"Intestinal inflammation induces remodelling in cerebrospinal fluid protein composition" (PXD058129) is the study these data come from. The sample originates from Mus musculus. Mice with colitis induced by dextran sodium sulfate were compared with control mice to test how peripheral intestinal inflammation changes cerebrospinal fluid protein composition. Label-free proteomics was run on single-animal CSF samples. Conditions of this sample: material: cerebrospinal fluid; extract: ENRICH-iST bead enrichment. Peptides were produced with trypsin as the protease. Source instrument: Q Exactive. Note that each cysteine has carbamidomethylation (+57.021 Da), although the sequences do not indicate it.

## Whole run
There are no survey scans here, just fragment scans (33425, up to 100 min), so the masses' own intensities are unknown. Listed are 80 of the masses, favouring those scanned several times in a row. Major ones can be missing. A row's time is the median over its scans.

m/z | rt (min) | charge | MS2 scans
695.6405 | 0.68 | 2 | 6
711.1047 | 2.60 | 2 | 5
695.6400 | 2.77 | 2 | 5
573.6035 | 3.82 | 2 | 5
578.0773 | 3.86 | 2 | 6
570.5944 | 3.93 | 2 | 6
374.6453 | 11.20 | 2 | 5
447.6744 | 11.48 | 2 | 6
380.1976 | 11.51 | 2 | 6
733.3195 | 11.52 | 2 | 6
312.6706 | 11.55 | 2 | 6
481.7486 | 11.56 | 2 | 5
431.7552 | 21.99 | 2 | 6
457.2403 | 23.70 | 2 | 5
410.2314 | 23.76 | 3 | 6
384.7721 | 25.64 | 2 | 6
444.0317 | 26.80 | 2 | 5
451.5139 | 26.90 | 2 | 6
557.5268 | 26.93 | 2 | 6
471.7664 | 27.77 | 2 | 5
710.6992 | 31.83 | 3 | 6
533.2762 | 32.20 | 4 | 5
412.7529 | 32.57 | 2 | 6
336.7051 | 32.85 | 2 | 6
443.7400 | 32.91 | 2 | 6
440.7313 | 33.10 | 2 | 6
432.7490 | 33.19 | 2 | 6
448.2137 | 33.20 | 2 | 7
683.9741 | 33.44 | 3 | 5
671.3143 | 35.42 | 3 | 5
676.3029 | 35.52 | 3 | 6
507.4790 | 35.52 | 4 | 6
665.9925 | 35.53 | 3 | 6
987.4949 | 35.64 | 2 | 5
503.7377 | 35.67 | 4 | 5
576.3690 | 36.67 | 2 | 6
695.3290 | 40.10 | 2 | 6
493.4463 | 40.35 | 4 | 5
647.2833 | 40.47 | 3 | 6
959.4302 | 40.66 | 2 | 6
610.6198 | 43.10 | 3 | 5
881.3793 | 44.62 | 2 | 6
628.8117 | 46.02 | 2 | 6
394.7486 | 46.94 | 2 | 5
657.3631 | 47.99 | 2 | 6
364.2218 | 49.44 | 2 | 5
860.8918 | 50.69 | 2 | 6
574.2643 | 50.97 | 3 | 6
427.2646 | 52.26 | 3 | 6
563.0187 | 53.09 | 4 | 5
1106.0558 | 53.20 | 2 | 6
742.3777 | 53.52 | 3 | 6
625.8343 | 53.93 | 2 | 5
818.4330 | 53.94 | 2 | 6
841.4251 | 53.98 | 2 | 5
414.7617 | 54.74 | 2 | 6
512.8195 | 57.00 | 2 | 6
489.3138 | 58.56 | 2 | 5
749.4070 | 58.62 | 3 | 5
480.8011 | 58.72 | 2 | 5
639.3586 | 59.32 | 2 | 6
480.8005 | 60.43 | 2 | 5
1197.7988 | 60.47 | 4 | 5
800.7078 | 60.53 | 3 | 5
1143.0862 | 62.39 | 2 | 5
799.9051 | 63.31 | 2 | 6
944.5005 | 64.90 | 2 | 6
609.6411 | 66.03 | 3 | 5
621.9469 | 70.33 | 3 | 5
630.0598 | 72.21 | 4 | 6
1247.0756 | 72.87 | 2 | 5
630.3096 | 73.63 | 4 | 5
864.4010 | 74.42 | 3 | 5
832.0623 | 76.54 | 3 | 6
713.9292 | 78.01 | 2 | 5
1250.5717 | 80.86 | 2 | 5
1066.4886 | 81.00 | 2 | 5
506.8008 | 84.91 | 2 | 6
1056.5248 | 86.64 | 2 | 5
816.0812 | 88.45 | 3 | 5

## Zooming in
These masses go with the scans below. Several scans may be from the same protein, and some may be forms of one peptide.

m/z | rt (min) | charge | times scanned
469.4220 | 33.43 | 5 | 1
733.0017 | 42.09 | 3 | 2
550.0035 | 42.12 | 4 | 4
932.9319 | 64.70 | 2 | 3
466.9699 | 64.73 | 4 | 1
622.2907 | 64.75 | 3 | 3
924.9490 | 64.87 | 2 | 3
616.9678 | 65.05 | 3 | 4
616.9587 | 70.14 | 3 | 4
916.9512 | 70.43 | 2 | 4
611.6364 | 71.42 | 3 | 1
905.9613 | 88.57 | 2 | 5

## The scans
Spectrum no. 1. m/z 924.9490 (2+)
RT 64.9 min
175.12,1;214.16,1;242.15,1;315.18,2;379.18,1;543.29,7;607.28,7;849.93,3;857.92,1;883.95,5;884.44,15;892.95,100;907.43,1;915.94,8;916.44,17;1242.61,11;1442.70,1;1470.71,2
Marked peaks: y(1) at 175.12, y(3) at 379.18, y(5) at 607.28, b(2) at 242.15, b(11) at 1242.61, b(13) at 1470.71, y(3)-CH4SO at 315.18, y(5)-CH4SO at 543.29, a(2) at 214.16, prec-CH4SO^2 at 892.95, prec-H2O^2 at 915.94, prec-NH3^2 at 916.44
Suggested sequence: QLVAGVNYFLDVEM(ox)GR with a sodium ion in place of a proton (+21.982 Da) (unlocalised) (prob. 0.40)
Protein: Cystatin-C (Cst3, P21460), if the peptide is right

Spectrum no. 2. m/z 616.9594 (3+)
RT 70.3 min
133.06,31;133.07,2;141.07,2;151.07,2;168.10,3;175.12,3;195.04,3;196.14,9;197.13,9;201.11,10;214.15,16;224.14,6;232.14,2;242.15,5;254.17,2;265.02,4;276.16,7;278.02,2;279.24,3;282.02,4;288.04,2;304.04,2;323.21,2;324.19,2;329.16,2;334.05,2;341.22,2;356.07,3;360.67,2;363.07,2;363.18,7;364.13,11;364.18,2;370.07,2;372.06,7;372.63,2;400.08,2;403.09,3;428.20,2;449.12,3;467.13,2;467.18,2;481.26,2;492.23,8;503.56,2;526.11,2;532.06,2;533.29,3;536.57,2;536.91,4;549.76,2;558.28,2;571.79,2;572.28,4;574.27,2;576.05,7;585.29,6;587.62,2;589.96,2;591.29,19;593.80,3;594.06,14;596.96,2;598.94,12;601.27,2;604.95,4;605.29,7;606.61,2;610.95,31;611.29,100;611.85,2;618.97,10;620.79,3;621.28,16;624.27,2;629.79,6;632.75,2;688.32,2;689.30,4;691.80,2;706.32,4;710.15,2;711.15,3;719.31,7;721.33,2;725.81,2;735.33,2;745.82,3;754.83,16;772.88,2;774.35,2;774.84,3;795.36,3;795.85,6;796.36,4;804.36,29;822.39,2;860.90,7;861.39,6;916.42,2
Marked peaks: y(1) at 175.12, y(2) at 232.14, y(3) at 363.18, y(4) at 492.23, y(5) at 591.29, y(6)^2 at 372.63, y(12)^2 at 719.31, y(13)^2 at 754.83, y(13)^3 at 503.56, y(14)^2 at 804.36, y(14)^3 at 536.57, y(15)^2 at 860.90, y(15)^3 at 574.27, b(2) at 242.15, b(3) at 341.22, y(10)-NH3^2 at 632.75, y(13)-H2O^2 at 745.82, y(14)-H2O^2 at 795.36, y(14)-NH3^2 at 795.85, b(2)-H2O at 224.14, b(3)-H2O at 323.21, b(3)-NH3 at 324.19, a(2) at 214.15, prec-H2O^3 at 610.95, prec-NH3^3 at 611.29, y(14)^3 iso1 at 536.91
Suggested sequence: QLVAGVNYFLDVEMGR, carrying a calcium ion in place of two protons (+37.947 Da) at an undetermined site (prob. 0.90)
Protein: Cystatin-C (Cst3, P21460)

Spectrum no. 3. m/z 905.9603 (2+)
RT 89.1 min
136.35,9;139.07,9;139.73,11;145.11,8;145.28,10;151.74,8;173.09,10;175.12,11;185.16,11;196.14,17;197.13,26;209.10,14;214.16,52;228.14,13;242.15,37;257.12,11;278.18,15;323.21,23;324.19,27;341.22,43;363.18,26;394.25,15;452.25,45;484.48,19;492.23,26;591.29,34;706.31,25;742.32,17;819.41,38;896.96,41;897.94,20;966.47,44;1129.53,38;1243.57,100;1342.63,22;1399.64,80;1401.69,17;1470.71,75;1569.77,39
Compared with scan 2, the neutral mass is about 37.95 Da lighter. Recurring here: scan 2's b(2), b(3), y(1), y(3), y(4) and y(5).
Marked peaks: y(1) at 175.12, y(3) at 363.18, y(4) at 492.23, y(5) at 591.29, y(6) at 706.31, y(7) at 819.41, y(8) at 966.47, y(9) at 1129.53, y(10) at 1243.57, y(11) at 1342.63, y(12) at 1399.64, y(13) at 1470.71, y(14) at 1569.77, b(2) at 242.15, b(3) at 341.22, b(3)-H2O at 323.21, b(3)-NH3 at 324.19, b(4)-H2O at 394.25, b(5)-NH3 at 452.25, a(2) at 214.16, prec-H2O^2 at 896.96
Suggested sequence: QLVAGVNYFLDVEMGR (prob. 0.99)
Protein: Cystatin-C (Cst3, P21460)

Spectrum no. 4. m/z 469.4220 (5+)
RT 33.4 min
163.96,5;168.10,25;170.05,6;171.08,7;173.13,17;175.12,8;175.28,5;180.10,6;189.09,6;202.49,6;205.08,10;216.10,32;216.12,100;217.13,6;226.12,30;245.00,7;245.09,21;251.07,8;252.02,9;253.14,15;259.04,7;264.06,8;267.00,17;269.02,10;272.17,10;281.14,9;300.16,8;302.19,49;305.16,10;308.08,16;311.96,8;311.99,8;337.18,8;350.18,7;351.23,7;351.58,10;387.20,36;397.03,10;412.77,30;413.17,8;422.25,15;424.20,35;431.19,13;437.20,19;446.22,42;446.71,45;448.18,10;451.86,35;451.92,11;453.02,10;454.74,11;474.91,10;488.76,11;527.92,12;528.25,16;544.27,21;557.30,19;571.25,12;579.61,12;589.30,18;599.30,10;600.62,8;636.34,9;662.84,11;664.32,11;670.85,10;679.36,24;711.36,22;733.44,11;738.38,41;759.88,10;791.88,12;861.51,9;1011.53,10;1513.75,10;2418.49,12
Marked peaks: y(9)^2 at 589.30, y(10)^2 at 662.84, y(11)^2 at 711.36, y(12)^3 at 527.92, b(2) at 216.10, b(4) at 431.19, b(5) at 544.27, y(7)-CH4SO at 861.51, y(7)-NH3^2 at 454.74, y(9)-CH4SO^2 at 557.30, y(11)-CH4SO^2 at 679.36, b(4)-H2O at 413.17, y(12)^3 iso1 at 528.25
Suggested sequence: SQTNLTDCPFHDQPHLM(ox)RK at M+2 (prob. 0.90)
Protein: Cystatin-C (Cst3, P21460)

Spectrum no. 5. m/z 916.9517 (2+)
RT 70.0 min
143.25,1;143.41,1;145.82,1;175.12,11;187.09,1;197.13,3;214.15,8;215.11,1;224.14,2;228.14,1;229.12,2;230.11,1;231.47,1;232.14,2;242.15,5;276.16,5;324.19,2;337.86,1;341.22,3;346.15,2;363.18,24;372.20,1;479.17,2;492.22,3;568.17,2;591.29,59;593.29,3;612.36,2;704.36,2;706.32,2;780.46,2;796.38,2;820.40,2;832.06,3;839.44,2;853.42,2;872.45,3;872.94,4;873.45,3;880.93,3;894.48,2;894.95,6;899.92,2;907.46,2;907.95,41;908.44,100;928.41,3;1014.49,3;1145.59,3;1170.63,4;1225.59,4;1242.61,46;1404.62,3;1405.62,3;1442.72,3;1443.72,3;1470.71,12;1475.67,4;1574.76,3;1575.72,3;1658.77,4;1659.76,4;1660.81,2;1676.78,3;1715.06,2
Marked peaks: no ion series assigned
Suggested sequence: no reliable match

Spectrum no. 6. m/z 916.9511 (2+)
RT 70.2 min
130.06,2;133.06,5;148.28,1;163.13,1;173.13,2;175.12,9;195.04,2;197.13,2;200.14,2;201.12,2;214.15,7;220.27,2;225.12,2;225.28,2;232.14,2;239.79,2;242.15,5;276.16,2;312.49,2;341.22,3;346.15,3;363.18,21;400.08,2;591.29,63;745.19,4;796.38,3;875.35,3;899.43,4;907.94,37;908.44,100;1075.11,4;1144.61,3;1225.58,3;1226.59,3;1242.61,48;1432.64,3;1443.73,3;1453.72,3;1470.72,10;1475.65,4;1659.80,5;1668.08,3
Marked peaks: y(1) at 175.12, y(2) at 232.14, y(3) at 363.18, y(5) at 591.29, y(14)^2 at 796.38, b(2) at 242.15, b(3) at 341.22, b(11) at 1242.61, b(13) at 1470.72, y(3)-NH3 at 346.15, y(13)-NH3 at 1475.65, b(2)-NH3 at 225.12, b(11)-NH3 at 1225.58, a(2) at 214.15, prec-H2O^2 at 907.94, prec-NH3^2 at 908.44, b(11)-NH3 iso1 at 1226.59
Suggested sequence: QLVAGVNYFLDVEMGR, carrying a sodium ion in place of a proton (+21.982 Da) at an undetermined site (prob. 0.40)
Protein: Cystatin-C (Cst3, P21460), if the peptide is right

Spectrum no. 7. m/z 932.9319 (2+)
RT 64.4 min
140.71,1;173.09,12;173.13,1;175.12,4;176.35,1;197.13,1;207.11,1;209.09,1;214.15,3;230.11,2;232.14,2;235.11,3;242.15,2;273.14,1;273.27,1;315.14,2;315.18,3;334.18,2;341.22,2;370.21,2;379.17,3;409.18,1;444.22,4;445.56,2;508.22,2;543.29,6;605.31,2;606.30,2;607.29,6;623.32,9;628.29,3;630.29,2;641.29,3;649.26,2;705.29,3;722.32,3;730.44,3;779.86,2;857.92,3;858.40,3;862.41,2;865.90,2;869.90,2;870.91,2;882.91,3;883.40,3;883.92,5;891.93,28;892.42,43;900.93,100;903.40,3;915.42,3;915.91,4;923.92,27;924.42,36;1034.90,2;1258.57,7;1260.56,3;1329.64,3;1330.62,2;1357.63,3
Marked peaks: no ion series assigned
Suggested sequence: no peptide assigned

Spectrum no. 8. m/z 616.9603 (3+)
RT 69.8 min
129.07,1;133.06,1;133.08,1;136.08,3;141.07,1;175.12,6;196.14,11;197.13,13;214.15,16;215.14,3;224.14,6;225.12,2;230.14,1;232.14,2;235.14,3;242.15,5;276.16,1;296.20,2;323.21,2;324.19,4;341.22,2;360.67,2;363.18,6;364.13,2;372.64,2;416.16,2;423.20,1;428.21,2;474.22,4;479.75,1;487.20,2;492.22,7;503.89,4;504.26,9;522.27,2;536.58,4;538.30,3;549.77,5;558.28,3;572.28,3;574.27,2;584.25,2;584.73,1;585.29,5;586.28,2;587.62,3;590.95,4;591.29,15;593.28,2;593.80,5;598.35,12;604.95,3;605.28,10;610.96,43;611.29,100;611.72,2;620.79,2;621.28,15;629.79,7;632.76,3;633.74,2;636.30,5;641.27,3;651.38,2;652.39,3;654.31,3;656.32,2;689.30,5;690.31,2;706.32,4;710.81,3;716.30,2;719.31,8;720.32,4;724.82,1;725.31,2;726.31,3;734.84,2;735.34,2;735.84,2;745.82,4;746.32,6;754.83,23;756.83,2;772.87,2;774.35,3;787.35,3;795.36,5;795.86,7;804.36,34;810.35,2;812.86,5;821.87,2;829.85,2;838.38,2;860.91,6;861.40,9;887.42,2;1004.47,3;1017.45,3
Relative to scan 3, this peptide measures about 37.95 Da heavier. Recurring here: that scan's b(2), b(3), y(1), y(3), y(4) and y(5).
Marked peaks: y(1) at 175.12, y(2) at 232.14, y(3) at 363.18, y(4) at 492.22, y(5) at 591.29, y(6)^2 at 372.64, y(9)^2 at 584.25, y(10)^2 at 641.27, y(12)^2 at 719.31, y(13)^2 at 754.83, y(14)^2 at 804.36, y(14)^3 at 536.58, y(15)^2 at 860.91, b(2) at 242.15, b(3) at 341.22, y(4)-H2O at 474.22, y(5)-NH3 at 574.27, y(6)-NH3^2 at 364.13, y(10)-NH3^2 at 632.76, y(12)-NH3^2 at 710.81, y(13)-H2O^2 at 745.82, y(13)-NH3^2 at 746.32, y(14)-H2O^2 at 795.36, y(14)-NH3^2 at 795.86, b(2)-H2O at 224.14, b(2)-NH3 at 225.12, b(3)-H2O at 323.21, b(3)-NH3 at 324.19, a(2) at 214.15, prec-H2O^3 at 610.96, prec-NH3^3 at 611.29, int AG at 129.07, immonium Y at 136.08, y(15)^2 iso1 at 861.40
Suggested sequence: QLVAGVNYFLDVEMGR + a potassium ion in place of a proton (+37.956 Da) (site open) (prob. 0.90)
Protein: Cystatin-C (Cst3, P21460)

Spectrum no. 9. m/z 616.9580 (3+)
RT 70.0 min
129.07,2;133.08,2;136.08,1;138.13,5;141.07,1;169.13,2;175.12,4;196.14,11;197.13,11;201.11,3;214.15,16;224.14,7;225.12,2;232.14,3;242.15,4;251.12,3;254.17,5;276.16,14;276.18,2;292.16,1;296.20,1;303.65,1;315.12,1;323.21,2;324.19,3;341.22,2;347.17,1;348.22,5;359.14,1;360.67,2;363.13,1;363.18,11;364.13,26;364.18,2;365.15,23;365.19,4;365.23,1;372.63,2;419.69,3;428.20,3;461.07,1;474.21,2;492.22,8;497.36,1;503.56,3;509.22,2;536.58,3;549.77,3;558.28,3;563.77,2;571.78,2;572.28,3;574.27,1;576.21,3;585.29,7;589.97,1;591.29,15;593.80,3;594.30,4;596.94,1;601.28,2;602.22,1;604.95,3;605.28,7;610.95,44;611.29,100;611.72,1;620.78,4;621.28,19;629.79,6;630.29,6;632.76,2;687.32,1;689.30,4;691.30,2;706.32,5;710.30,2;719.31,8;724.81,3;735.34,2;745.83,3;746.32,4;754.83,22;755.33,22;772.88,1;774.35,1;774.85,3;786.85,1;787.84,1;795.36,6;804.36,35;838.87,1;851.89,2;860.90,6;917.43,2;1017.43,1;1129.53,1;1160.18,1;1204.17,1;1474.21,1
The same precursor as scan 2 and at about the same time. Recurring here: that scan's y(6)^2, y(12)^2, y(13)^2, y(13)^3, y(14)^2, y(14)^3, y(15)^2 and y(15)^3.
Marked peaks: y(1) at 175.12, y(2) at 232.14, y(3) at 363.18, y(4) at 492.22, y(5) at 591.29, y(6)^2 at 372.63, y(12)^2 at 719.31, y(13)^2 at 754.83, y(13)^3 at 503.56, y(14)^2 at 804.36, y(14)^3 at 536.58, y(15)^2 at 860.90, y(15)^3 at 574.27, b(2) at 242.15, b(3) at 341.22, y(4)-H2O at 474.21, y(10)-NH3^2 at 632.76, y(12)-H2O^2 at 710.30, y(13)-H2O^2 at 745.83, y(13)-NH3^2 at 746.32, y(14)-H2O^2 at 795.36, b(2)-H2O at 224.14, b(2)-NH3 at 225.12, b(3)-H2O at 323.21, b(3)-NH3 at 324.19, a(2) at 214.15, prec-H2O^3 at 610.95, prec-NH3^3 at 611.29, int AG at 129.07, immonium Y at 136.08, y(13)^2 iso1 at 755.33
Suggested sequence: QLVAGVNYFLDVEMGR with a calcium ion in place of two protons (+37.947 Da); the site is not settled (prob. 0.90)
Protein: Cystatin-C (Cst3, P21460)

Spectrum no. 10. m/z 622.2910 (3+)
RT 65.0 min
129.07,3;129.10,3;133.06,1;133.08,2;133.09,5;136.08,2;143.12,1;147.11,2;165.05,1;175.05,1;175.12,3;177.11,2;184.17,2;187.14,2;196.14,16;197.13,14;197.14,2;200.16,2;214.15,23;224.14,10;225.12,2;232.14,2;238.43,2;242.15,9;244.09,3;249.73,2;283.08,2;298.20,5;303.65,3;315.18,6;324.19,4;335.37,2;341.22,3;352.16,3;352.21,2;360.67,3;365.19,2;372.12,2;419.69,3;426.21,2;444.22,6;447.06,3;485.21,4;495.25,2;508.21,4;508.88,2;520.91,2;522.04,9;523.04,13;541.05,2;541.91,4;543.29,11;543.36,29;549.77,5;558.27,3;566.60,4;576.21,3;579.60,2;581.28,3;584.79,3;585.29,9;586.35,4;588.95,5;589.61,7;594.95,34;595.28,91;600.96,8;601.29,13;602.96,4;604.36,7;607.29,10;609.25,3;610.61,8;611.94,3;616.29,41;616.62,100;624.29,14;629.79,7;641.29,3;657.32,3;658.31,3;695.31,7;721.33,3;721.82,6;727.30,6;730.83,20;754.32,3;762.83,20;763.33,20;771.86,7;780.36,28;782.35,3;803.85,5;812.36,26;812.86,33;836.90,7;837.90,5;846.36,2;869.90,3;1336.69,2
Marked peaks: y(1) at 175.12, y(2) at 232.14, y(4) at 508.21, y(5) at 607.29, y(12)^2 at 727.30, y(13)^2 at 762.83, y(13)^3 at 508.88, y(14)^2 at 812.36, y(14)^3 at 541.91, y(15)^3 at 579.60, b(2) at 242.15, b(3) at 341.22, y(3)-CH4SO at 315.18, y(4)-CH4SO at 444.22, y(5)-CH4SO at 543.29, y(6)-NH3^2 at 372.12, y(12)-CH4SO^2 at 695.31, y(13)-CH4SO^2 at 730.83, y(14)-CH4SO^2 at 780.36, y(14)-NH3^2 at 803.85, b(2)-H2O at 224.14, b(2)-NH3 at 225.12, b(3)-NH3 at 324.19, a(2) at 214.15, prec-CH4SO^3 at 600.96, prec-H2O^3 at 616.29, prec-NH3^3 at 616.62, immonium Y at 136.08, prec-CH4SO^3 iso1 at 601.29, y(13)^2 iso1 at 763.33, y(14)^2 iso1 at 812.86
Suggested sequence: QLVAGVNYFLDVEM(ox)GR plus a calcium ion in place of two protons (+37.947 Da), site not determined (prob. 0.35)
Protein: Cystatin-C (Cst3, P21460), if the peptide is right

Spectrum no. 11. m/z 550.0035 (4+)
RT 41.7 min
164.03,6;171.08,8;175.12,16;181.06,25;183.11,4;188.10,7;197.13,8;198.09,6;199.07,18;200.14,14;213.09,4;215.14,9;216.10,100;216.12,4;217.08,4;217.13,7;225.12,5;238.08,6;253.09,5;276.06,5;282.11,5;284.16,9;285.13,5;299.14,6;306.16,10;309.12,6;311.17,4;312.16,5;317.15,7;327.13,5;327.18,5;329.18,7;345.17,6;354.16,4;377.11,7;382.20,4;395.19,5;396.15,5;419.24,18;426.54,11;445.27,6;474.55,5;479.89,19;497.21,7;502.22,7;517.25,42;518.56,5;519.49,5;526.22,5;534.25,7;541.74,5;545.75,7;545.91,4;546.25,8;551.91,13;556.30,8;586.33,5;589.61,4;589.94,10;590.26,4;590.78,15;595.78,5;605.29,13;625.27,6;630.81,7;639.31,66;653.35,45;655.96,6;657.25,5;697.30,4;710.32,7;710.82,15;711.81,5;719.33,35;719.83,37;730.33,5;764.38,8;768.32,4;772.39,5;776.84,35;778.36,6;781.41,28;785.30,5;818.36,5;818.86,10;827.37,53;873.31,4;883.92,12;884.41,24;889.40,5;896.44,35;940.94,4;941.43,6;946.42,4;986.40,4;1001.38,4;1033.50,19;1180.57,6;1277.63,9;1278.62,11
Marked peaks: y(1) at 175.12, y(2) at 306.16, y(3) at 419.24, y(4) at 556.30, y(5) at 653.35, y(5)^2 at 327.18, y(6) at 781.41, y(7) at 896.44, y(8) at 1033.50, y(8)^2 at 517.25, y(8)^3 at 345.17, y(9) at 1180.57, y(9)^2 at 590.78, y(10) at 1277.63, y(10)^2 at 639.31, y(10)^3 at 426.54, y(11)^2 at 719.33, y(11)^3 at 479.89, y(12)^2 at 776.84, y(13)^2 at 827.37, y(13)^3 at 551.91, y(14)^3 at 589.61, y(15)^2 at 940.94, b(2) at 216.10, b(3) at 317.15, b(16)^2 at 946.42, y(6)-NH3 at 764.38, y(10)-NH3^2 at 630.81, y(11)-H2O^2 at 710.32, y(11)-NH3^2 at 710.82, y(13)-H2O^2 at 818.36, y(13)-NH3^2 at 818.86, b(2)-H2O at 198.09, b(2)-NH3 at 199.07, b(3)-H2O at 299.14, a(2) at 188.10, prec-NH3^4 at 545.75, int LT-H2O at 197.13, int LT at 215.14, int TD at 217.08, int HD at 253.09, int DC at 276.06, int FH at 285.13, int TNL-H2O at 311.17, int TNL at 329.18, int TDC at 377.11, int PFHDQ at 625.27, y(11)^2 iso1 at 719.83, y(15)^2 iso1 at 941.43, y(10) iso1 at 1278.62
Suggested sequence: SQTNLTDCPFHDQPHLMR (prob. 0.99)
Protein: Cystatin-C (Cst3, P21460)

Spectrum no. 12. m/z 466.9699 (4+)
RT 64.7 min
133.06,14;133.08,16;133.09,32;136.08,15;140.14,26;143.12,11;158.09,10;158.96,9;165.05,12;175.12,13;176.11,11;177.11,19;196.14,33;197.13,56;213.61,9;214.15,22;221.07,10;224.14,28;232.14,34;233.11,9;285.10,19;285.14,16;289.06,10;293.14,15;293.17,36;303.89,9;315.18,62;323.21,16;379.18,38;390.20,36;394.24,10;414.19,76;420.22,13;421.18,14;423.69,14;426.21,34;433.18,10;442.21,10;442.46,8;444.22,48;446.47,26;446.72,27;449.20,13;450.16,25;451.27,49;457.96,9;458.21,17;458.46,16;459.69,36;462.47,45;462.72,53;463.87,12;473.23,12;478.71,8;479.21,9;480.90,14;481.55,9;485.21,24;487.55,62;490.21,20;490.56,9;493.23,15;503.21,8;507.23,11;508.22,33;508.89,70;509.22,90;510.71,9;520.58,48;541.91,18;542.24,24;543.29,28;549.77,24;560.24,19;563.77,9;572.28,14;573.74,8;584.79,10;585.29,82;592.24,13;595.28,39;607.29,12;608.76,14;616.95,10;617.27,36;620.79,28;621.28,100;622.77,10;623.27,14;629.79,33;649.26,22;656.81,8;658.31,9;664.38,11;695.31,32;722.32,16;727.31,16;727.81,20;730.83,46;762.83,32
Against scan 2, the neutral mass is about 15.99 Da heavier. The peaks in common include that scan's y(1) and y(2). Moved by the same mass, divided by the ion's charge: scan 2's y(3) to 379.18, y(4) to 508.22, y(5) to 607.29, y(12)^2 to 727.31, y(13)^2 to 762.83.
Marked peaks: y(1) at 175.12, y(2) at 232.14, y(3) at 379.18, y(4) at 508.22, y(5) at 607.29, y(8)^2 at 510.71, y(9)^2 at 592.24, y(10)^2 at 649.26, y(12)^2 at 727.31, y(13)^2 at 762.83, y(1)-NH3 at 158.09, y(3)-CH4SO at 315.18, y(4)-CH4SO at 444.22, y(4)-H2O at 490.21, y(5)-CH4SO at 543.29, y(8)-CH4SO^2 at 478.71, y(9)-CH4SO^2 at 560.24, y(10)-CH4SO^2 at 617.27, y(12)-CH4SO^2 at 695.31, y(13)-CH4SO^2 at 730.83, b(2)-H2O at 224.14, b(3)-H2O at 323.21, b(4)-H2O at 394.24, b(5)-H2O at 451.27, b(7)-H2O at 664.38, a(2) at 214.15, prec-H2O^4 at 462.47, prec-NH3^4 at 462.72, immonium Y at 136.08, y(8)-CH4SO^2 iso1 at 479.21, y(12)^2 iso1 at 727.81
Suggested sequence: QLVAGVNYFLDVEM(ox)GR and a calcium ion in place of two protons (+37.947 Da), position not fixed by the fragments (prob. 0.90)
Protein: Cystatin-C (Cst3, P21460)

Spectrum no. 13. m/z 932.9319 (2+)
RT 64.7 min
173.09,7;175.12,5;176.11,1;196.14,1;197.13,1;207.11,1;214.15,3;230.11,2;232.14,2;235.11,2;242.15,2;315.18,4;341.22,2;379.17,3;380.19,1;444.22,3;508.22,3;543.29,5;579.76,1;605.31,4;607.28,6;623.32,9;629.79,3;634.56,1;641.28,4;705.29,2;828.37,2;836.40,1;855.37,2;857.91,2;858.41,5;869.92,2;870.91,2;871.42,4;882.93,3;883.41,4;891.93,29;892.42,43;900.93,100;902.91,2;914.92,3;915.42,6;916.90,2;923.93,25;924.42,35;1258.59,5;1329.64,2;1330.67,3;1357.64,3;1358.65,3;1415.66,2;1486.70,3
Same neutral mass and time as scan 12, whose y(2), y(3), y(4) and y(5) recur. So it is probably the same peptide, though this scan can't settle it alone.
Marked peaks: no ion series assigned
Suggested sequence: no peptide assigned

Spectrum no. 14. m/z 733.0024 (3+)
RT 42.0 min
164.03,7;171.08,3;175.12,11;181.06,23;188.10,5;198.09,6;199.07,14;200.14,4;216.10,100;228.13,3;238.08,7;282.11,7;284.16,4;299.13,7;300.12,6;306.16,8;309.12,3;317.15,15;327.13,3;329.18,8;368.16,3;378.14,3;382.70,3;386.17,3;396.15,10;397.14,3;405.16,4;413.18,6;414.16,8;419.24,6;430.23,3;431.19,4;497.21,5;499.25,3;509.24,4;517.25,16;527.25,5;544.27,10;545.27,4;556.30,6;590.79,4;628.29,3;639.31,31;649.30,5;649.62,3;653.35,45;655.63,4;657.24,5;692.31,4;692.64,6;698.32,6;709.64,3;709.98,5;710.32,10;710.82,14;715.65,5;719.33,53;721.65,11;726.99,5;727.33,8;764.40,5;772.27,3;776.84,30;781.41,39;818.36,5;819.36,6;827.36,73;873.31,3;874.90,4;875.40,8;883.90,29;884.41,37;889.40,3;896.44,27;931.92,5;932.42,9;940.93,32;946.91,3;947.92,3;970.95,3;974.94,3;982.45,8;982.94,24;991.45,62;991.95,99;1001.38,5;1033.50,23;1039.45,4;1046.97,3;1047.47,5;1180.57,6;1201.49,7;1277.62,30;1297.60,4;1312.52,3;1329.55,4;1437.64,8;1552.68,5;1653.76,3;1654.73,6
The same neutral mass as scan 11, at another charge and at about the same time. The peaks in common include scan 11's y(9), y(9)^2, y(10), y(10)^2, y(11)^2, y(12)^2, y(13)^2 and y(15)^2.
Marked peaks: y(1) at 175.12, y(2) at 306.16, y(3) at 419.24, y(4) at 556.30, y(5) at 653.35, y(6) at 781.41, y(7) at 896.44, y(8) at 1033.50, y(8)^2 at 517.25, y(9) at 1180.57, y(9)^2 at 590.79, y(10) at 1277.62, y(10)^2 at 639.31, y(11) at 1437.64, y(11)^2 at 719.33, y(12) at 1552.68, y(12)^2 at 776.84, y(13)^2 at 827.36, y(14)^2 at 883.90, y(15)^2 at 940.93, y(16)^2 at 991.45, b(2) at 216.10, b(3) at 317.15, b(4) at 431.19, b(5) at 544.27, y(6)-NH3^2 at 382.70, y(11)-H2O^2 at 710.32, y(11)-NH3^2 at 710.82, y(13)-H2O^2 at 818.36, y(14)-H2O^2 at 874.90, y(14)-NH3^2 at 875.40, y(15)-H2O^2 at 931.92, y(15)-NH3^2 at 932.42, y(16)-H2O^2 at 982.45, y(16)-NH3^2 at 982.94, y(17)-NH3^2 at 1046.97, b(2)-H2O at 198.09, b(2)-NH3 at 199.07, b(3)-H2O at 299.13, b(3)-NH3 at 300.12, b(4)-H2O at 413.18, b(4)-NH3 at 414.16, b(5)-NH3 at 527.25, b(6)-NH3 at 628.29, a(2) at 188.10, prec-H2O^3 at 726.99, prec-NH3^3 at 727.33, int NL-CO at 200.14, int NL at 228.13, int TNL at 329.18, int CPF at 405.16, int TNLT at 430.23, int PFHD at 497.21, y(14)^2 iso1 at 884.41, y(16)^2 iso1 at 991.95, y(17)-NH3^2 iso1 at 1047.47
Suggested sequence: SQTNLTDCPFHDQPHLMR (prob. 0.99)
Protein: Cystatin-C (Cst3, P21460)

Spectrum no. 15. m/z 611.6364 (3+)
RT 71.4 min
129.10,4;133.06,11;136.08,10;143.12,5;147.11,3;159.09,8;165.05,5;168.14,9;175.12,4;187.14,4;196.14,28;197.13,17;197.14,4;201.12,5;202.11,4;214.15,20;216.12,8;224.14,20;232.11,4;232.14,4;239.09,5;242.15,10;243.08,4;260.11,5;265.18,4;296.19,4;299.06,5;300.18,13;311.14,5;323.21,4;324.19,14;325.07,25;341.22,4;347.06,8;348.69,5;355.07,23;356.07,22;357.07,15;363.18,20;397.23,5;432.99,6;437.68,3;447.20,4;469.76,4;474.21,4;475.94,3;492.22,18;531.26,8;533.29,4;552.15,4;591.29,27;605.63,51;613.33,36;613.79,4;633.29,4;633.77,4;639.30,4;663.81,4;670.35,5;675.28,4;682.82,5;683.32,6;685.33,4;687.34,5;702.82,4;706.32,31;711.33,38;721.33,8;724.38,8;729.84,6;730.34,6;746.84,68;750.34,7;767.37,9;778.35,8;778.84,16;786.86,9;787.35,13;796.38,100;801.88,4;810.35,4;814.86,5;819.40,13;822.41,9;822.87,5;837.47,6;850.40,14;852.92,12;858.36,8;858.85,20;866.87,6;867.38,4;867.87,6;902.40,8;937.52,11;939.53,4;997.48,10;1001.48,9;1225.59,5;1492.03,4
Marked peaks: no ion series assigned
Suggested sequence: no peptide assigned

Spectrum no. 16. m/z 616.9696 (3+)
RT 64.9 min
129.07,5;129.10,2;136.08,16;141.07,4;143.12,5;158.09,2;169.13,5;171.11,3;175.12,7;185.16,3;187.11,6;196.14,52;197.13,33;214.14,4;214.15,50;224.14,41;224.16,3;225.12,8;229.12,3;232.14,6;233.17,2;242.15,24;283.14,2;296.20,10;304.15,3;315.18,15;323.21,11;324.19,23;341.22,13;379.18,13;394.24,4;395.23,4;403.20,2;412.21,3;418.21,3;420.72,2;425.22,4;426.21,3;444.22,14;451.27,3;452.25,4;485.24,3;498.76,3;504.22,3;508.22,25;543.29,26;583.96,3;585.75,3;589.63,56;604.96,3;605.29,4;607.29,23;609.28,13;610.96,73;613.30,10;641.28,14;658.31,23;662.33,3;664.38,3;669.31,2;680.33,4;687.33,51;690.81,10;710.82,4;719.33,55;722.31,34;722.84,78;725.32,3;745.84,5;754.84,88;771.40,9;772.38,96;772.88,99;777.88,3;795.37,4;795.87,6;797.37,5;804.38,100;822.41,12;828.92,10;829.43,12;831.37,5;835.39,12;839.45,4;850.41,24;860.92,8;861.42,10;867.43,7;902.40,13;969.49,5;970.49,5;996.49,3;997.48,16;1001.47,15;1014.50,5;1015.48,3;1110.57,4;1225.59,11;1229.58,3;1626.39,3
Marked peaks: no ion series assigned
Suggested sequence: none found

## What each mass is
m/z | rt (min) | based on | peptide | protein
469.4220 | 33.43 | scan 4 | SQTNLTDCPFHDQPHLM(ox)RK at M+2 | Cst3
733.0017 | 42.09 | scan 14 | SQTNLTDCPFHDQPHLMR | Cst3
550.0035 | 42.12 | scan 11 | SQTNLTDCPFHDQPHLMR | Cst3
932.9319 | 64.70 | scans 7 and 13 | unknown | -
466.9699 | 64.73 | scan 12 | QLVAGVNYFLDVEM(ox)GR + a calcium ion in place of two protons (+37.947 Da) (site open) | Cst3
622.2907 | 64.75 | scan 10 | QLVAGVNYFLDVEM(ox)GR, carrying a calcium ion in place of two protons (+37.947 Da) at an undetermined site (only a guess) | Cst3, if the peptide is right
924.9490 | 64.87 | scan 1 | QLVAGVNYFLDVEM(ox)GR with a sodium ion in place of a proton (+21.982 Da) (unlocalised) (only a guess) | Cst3, if the peptide is right
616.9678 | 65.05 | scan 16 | unknown | -
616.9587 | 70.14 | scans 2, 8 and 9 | QLVAGVNYFLDVEMGR with a potassium ion in place of a proton (+37.956 Da) (unlocalised) | Cst3
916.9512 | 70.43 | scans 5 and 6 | QLVAGVNYFLDVEMGR with a sodium ion in place of a proton (+21.982 Da); the site is not settled (only a guess) | Cst3, if the peptide is right
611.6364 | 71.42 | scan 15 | unknown | -
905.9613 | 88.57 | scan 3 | QLVAGVNYFLDVEMGR | Cst3

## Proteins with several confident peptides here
- Scans 2, 3, 4, 8, 9, 11, 12 and 14: 3 peptides of Cystatin-C (Cst3, P21460). These scans cover residues 75-90 and 96-114 of its 140 residues. Scans 1, 6 and 10 may belong here too.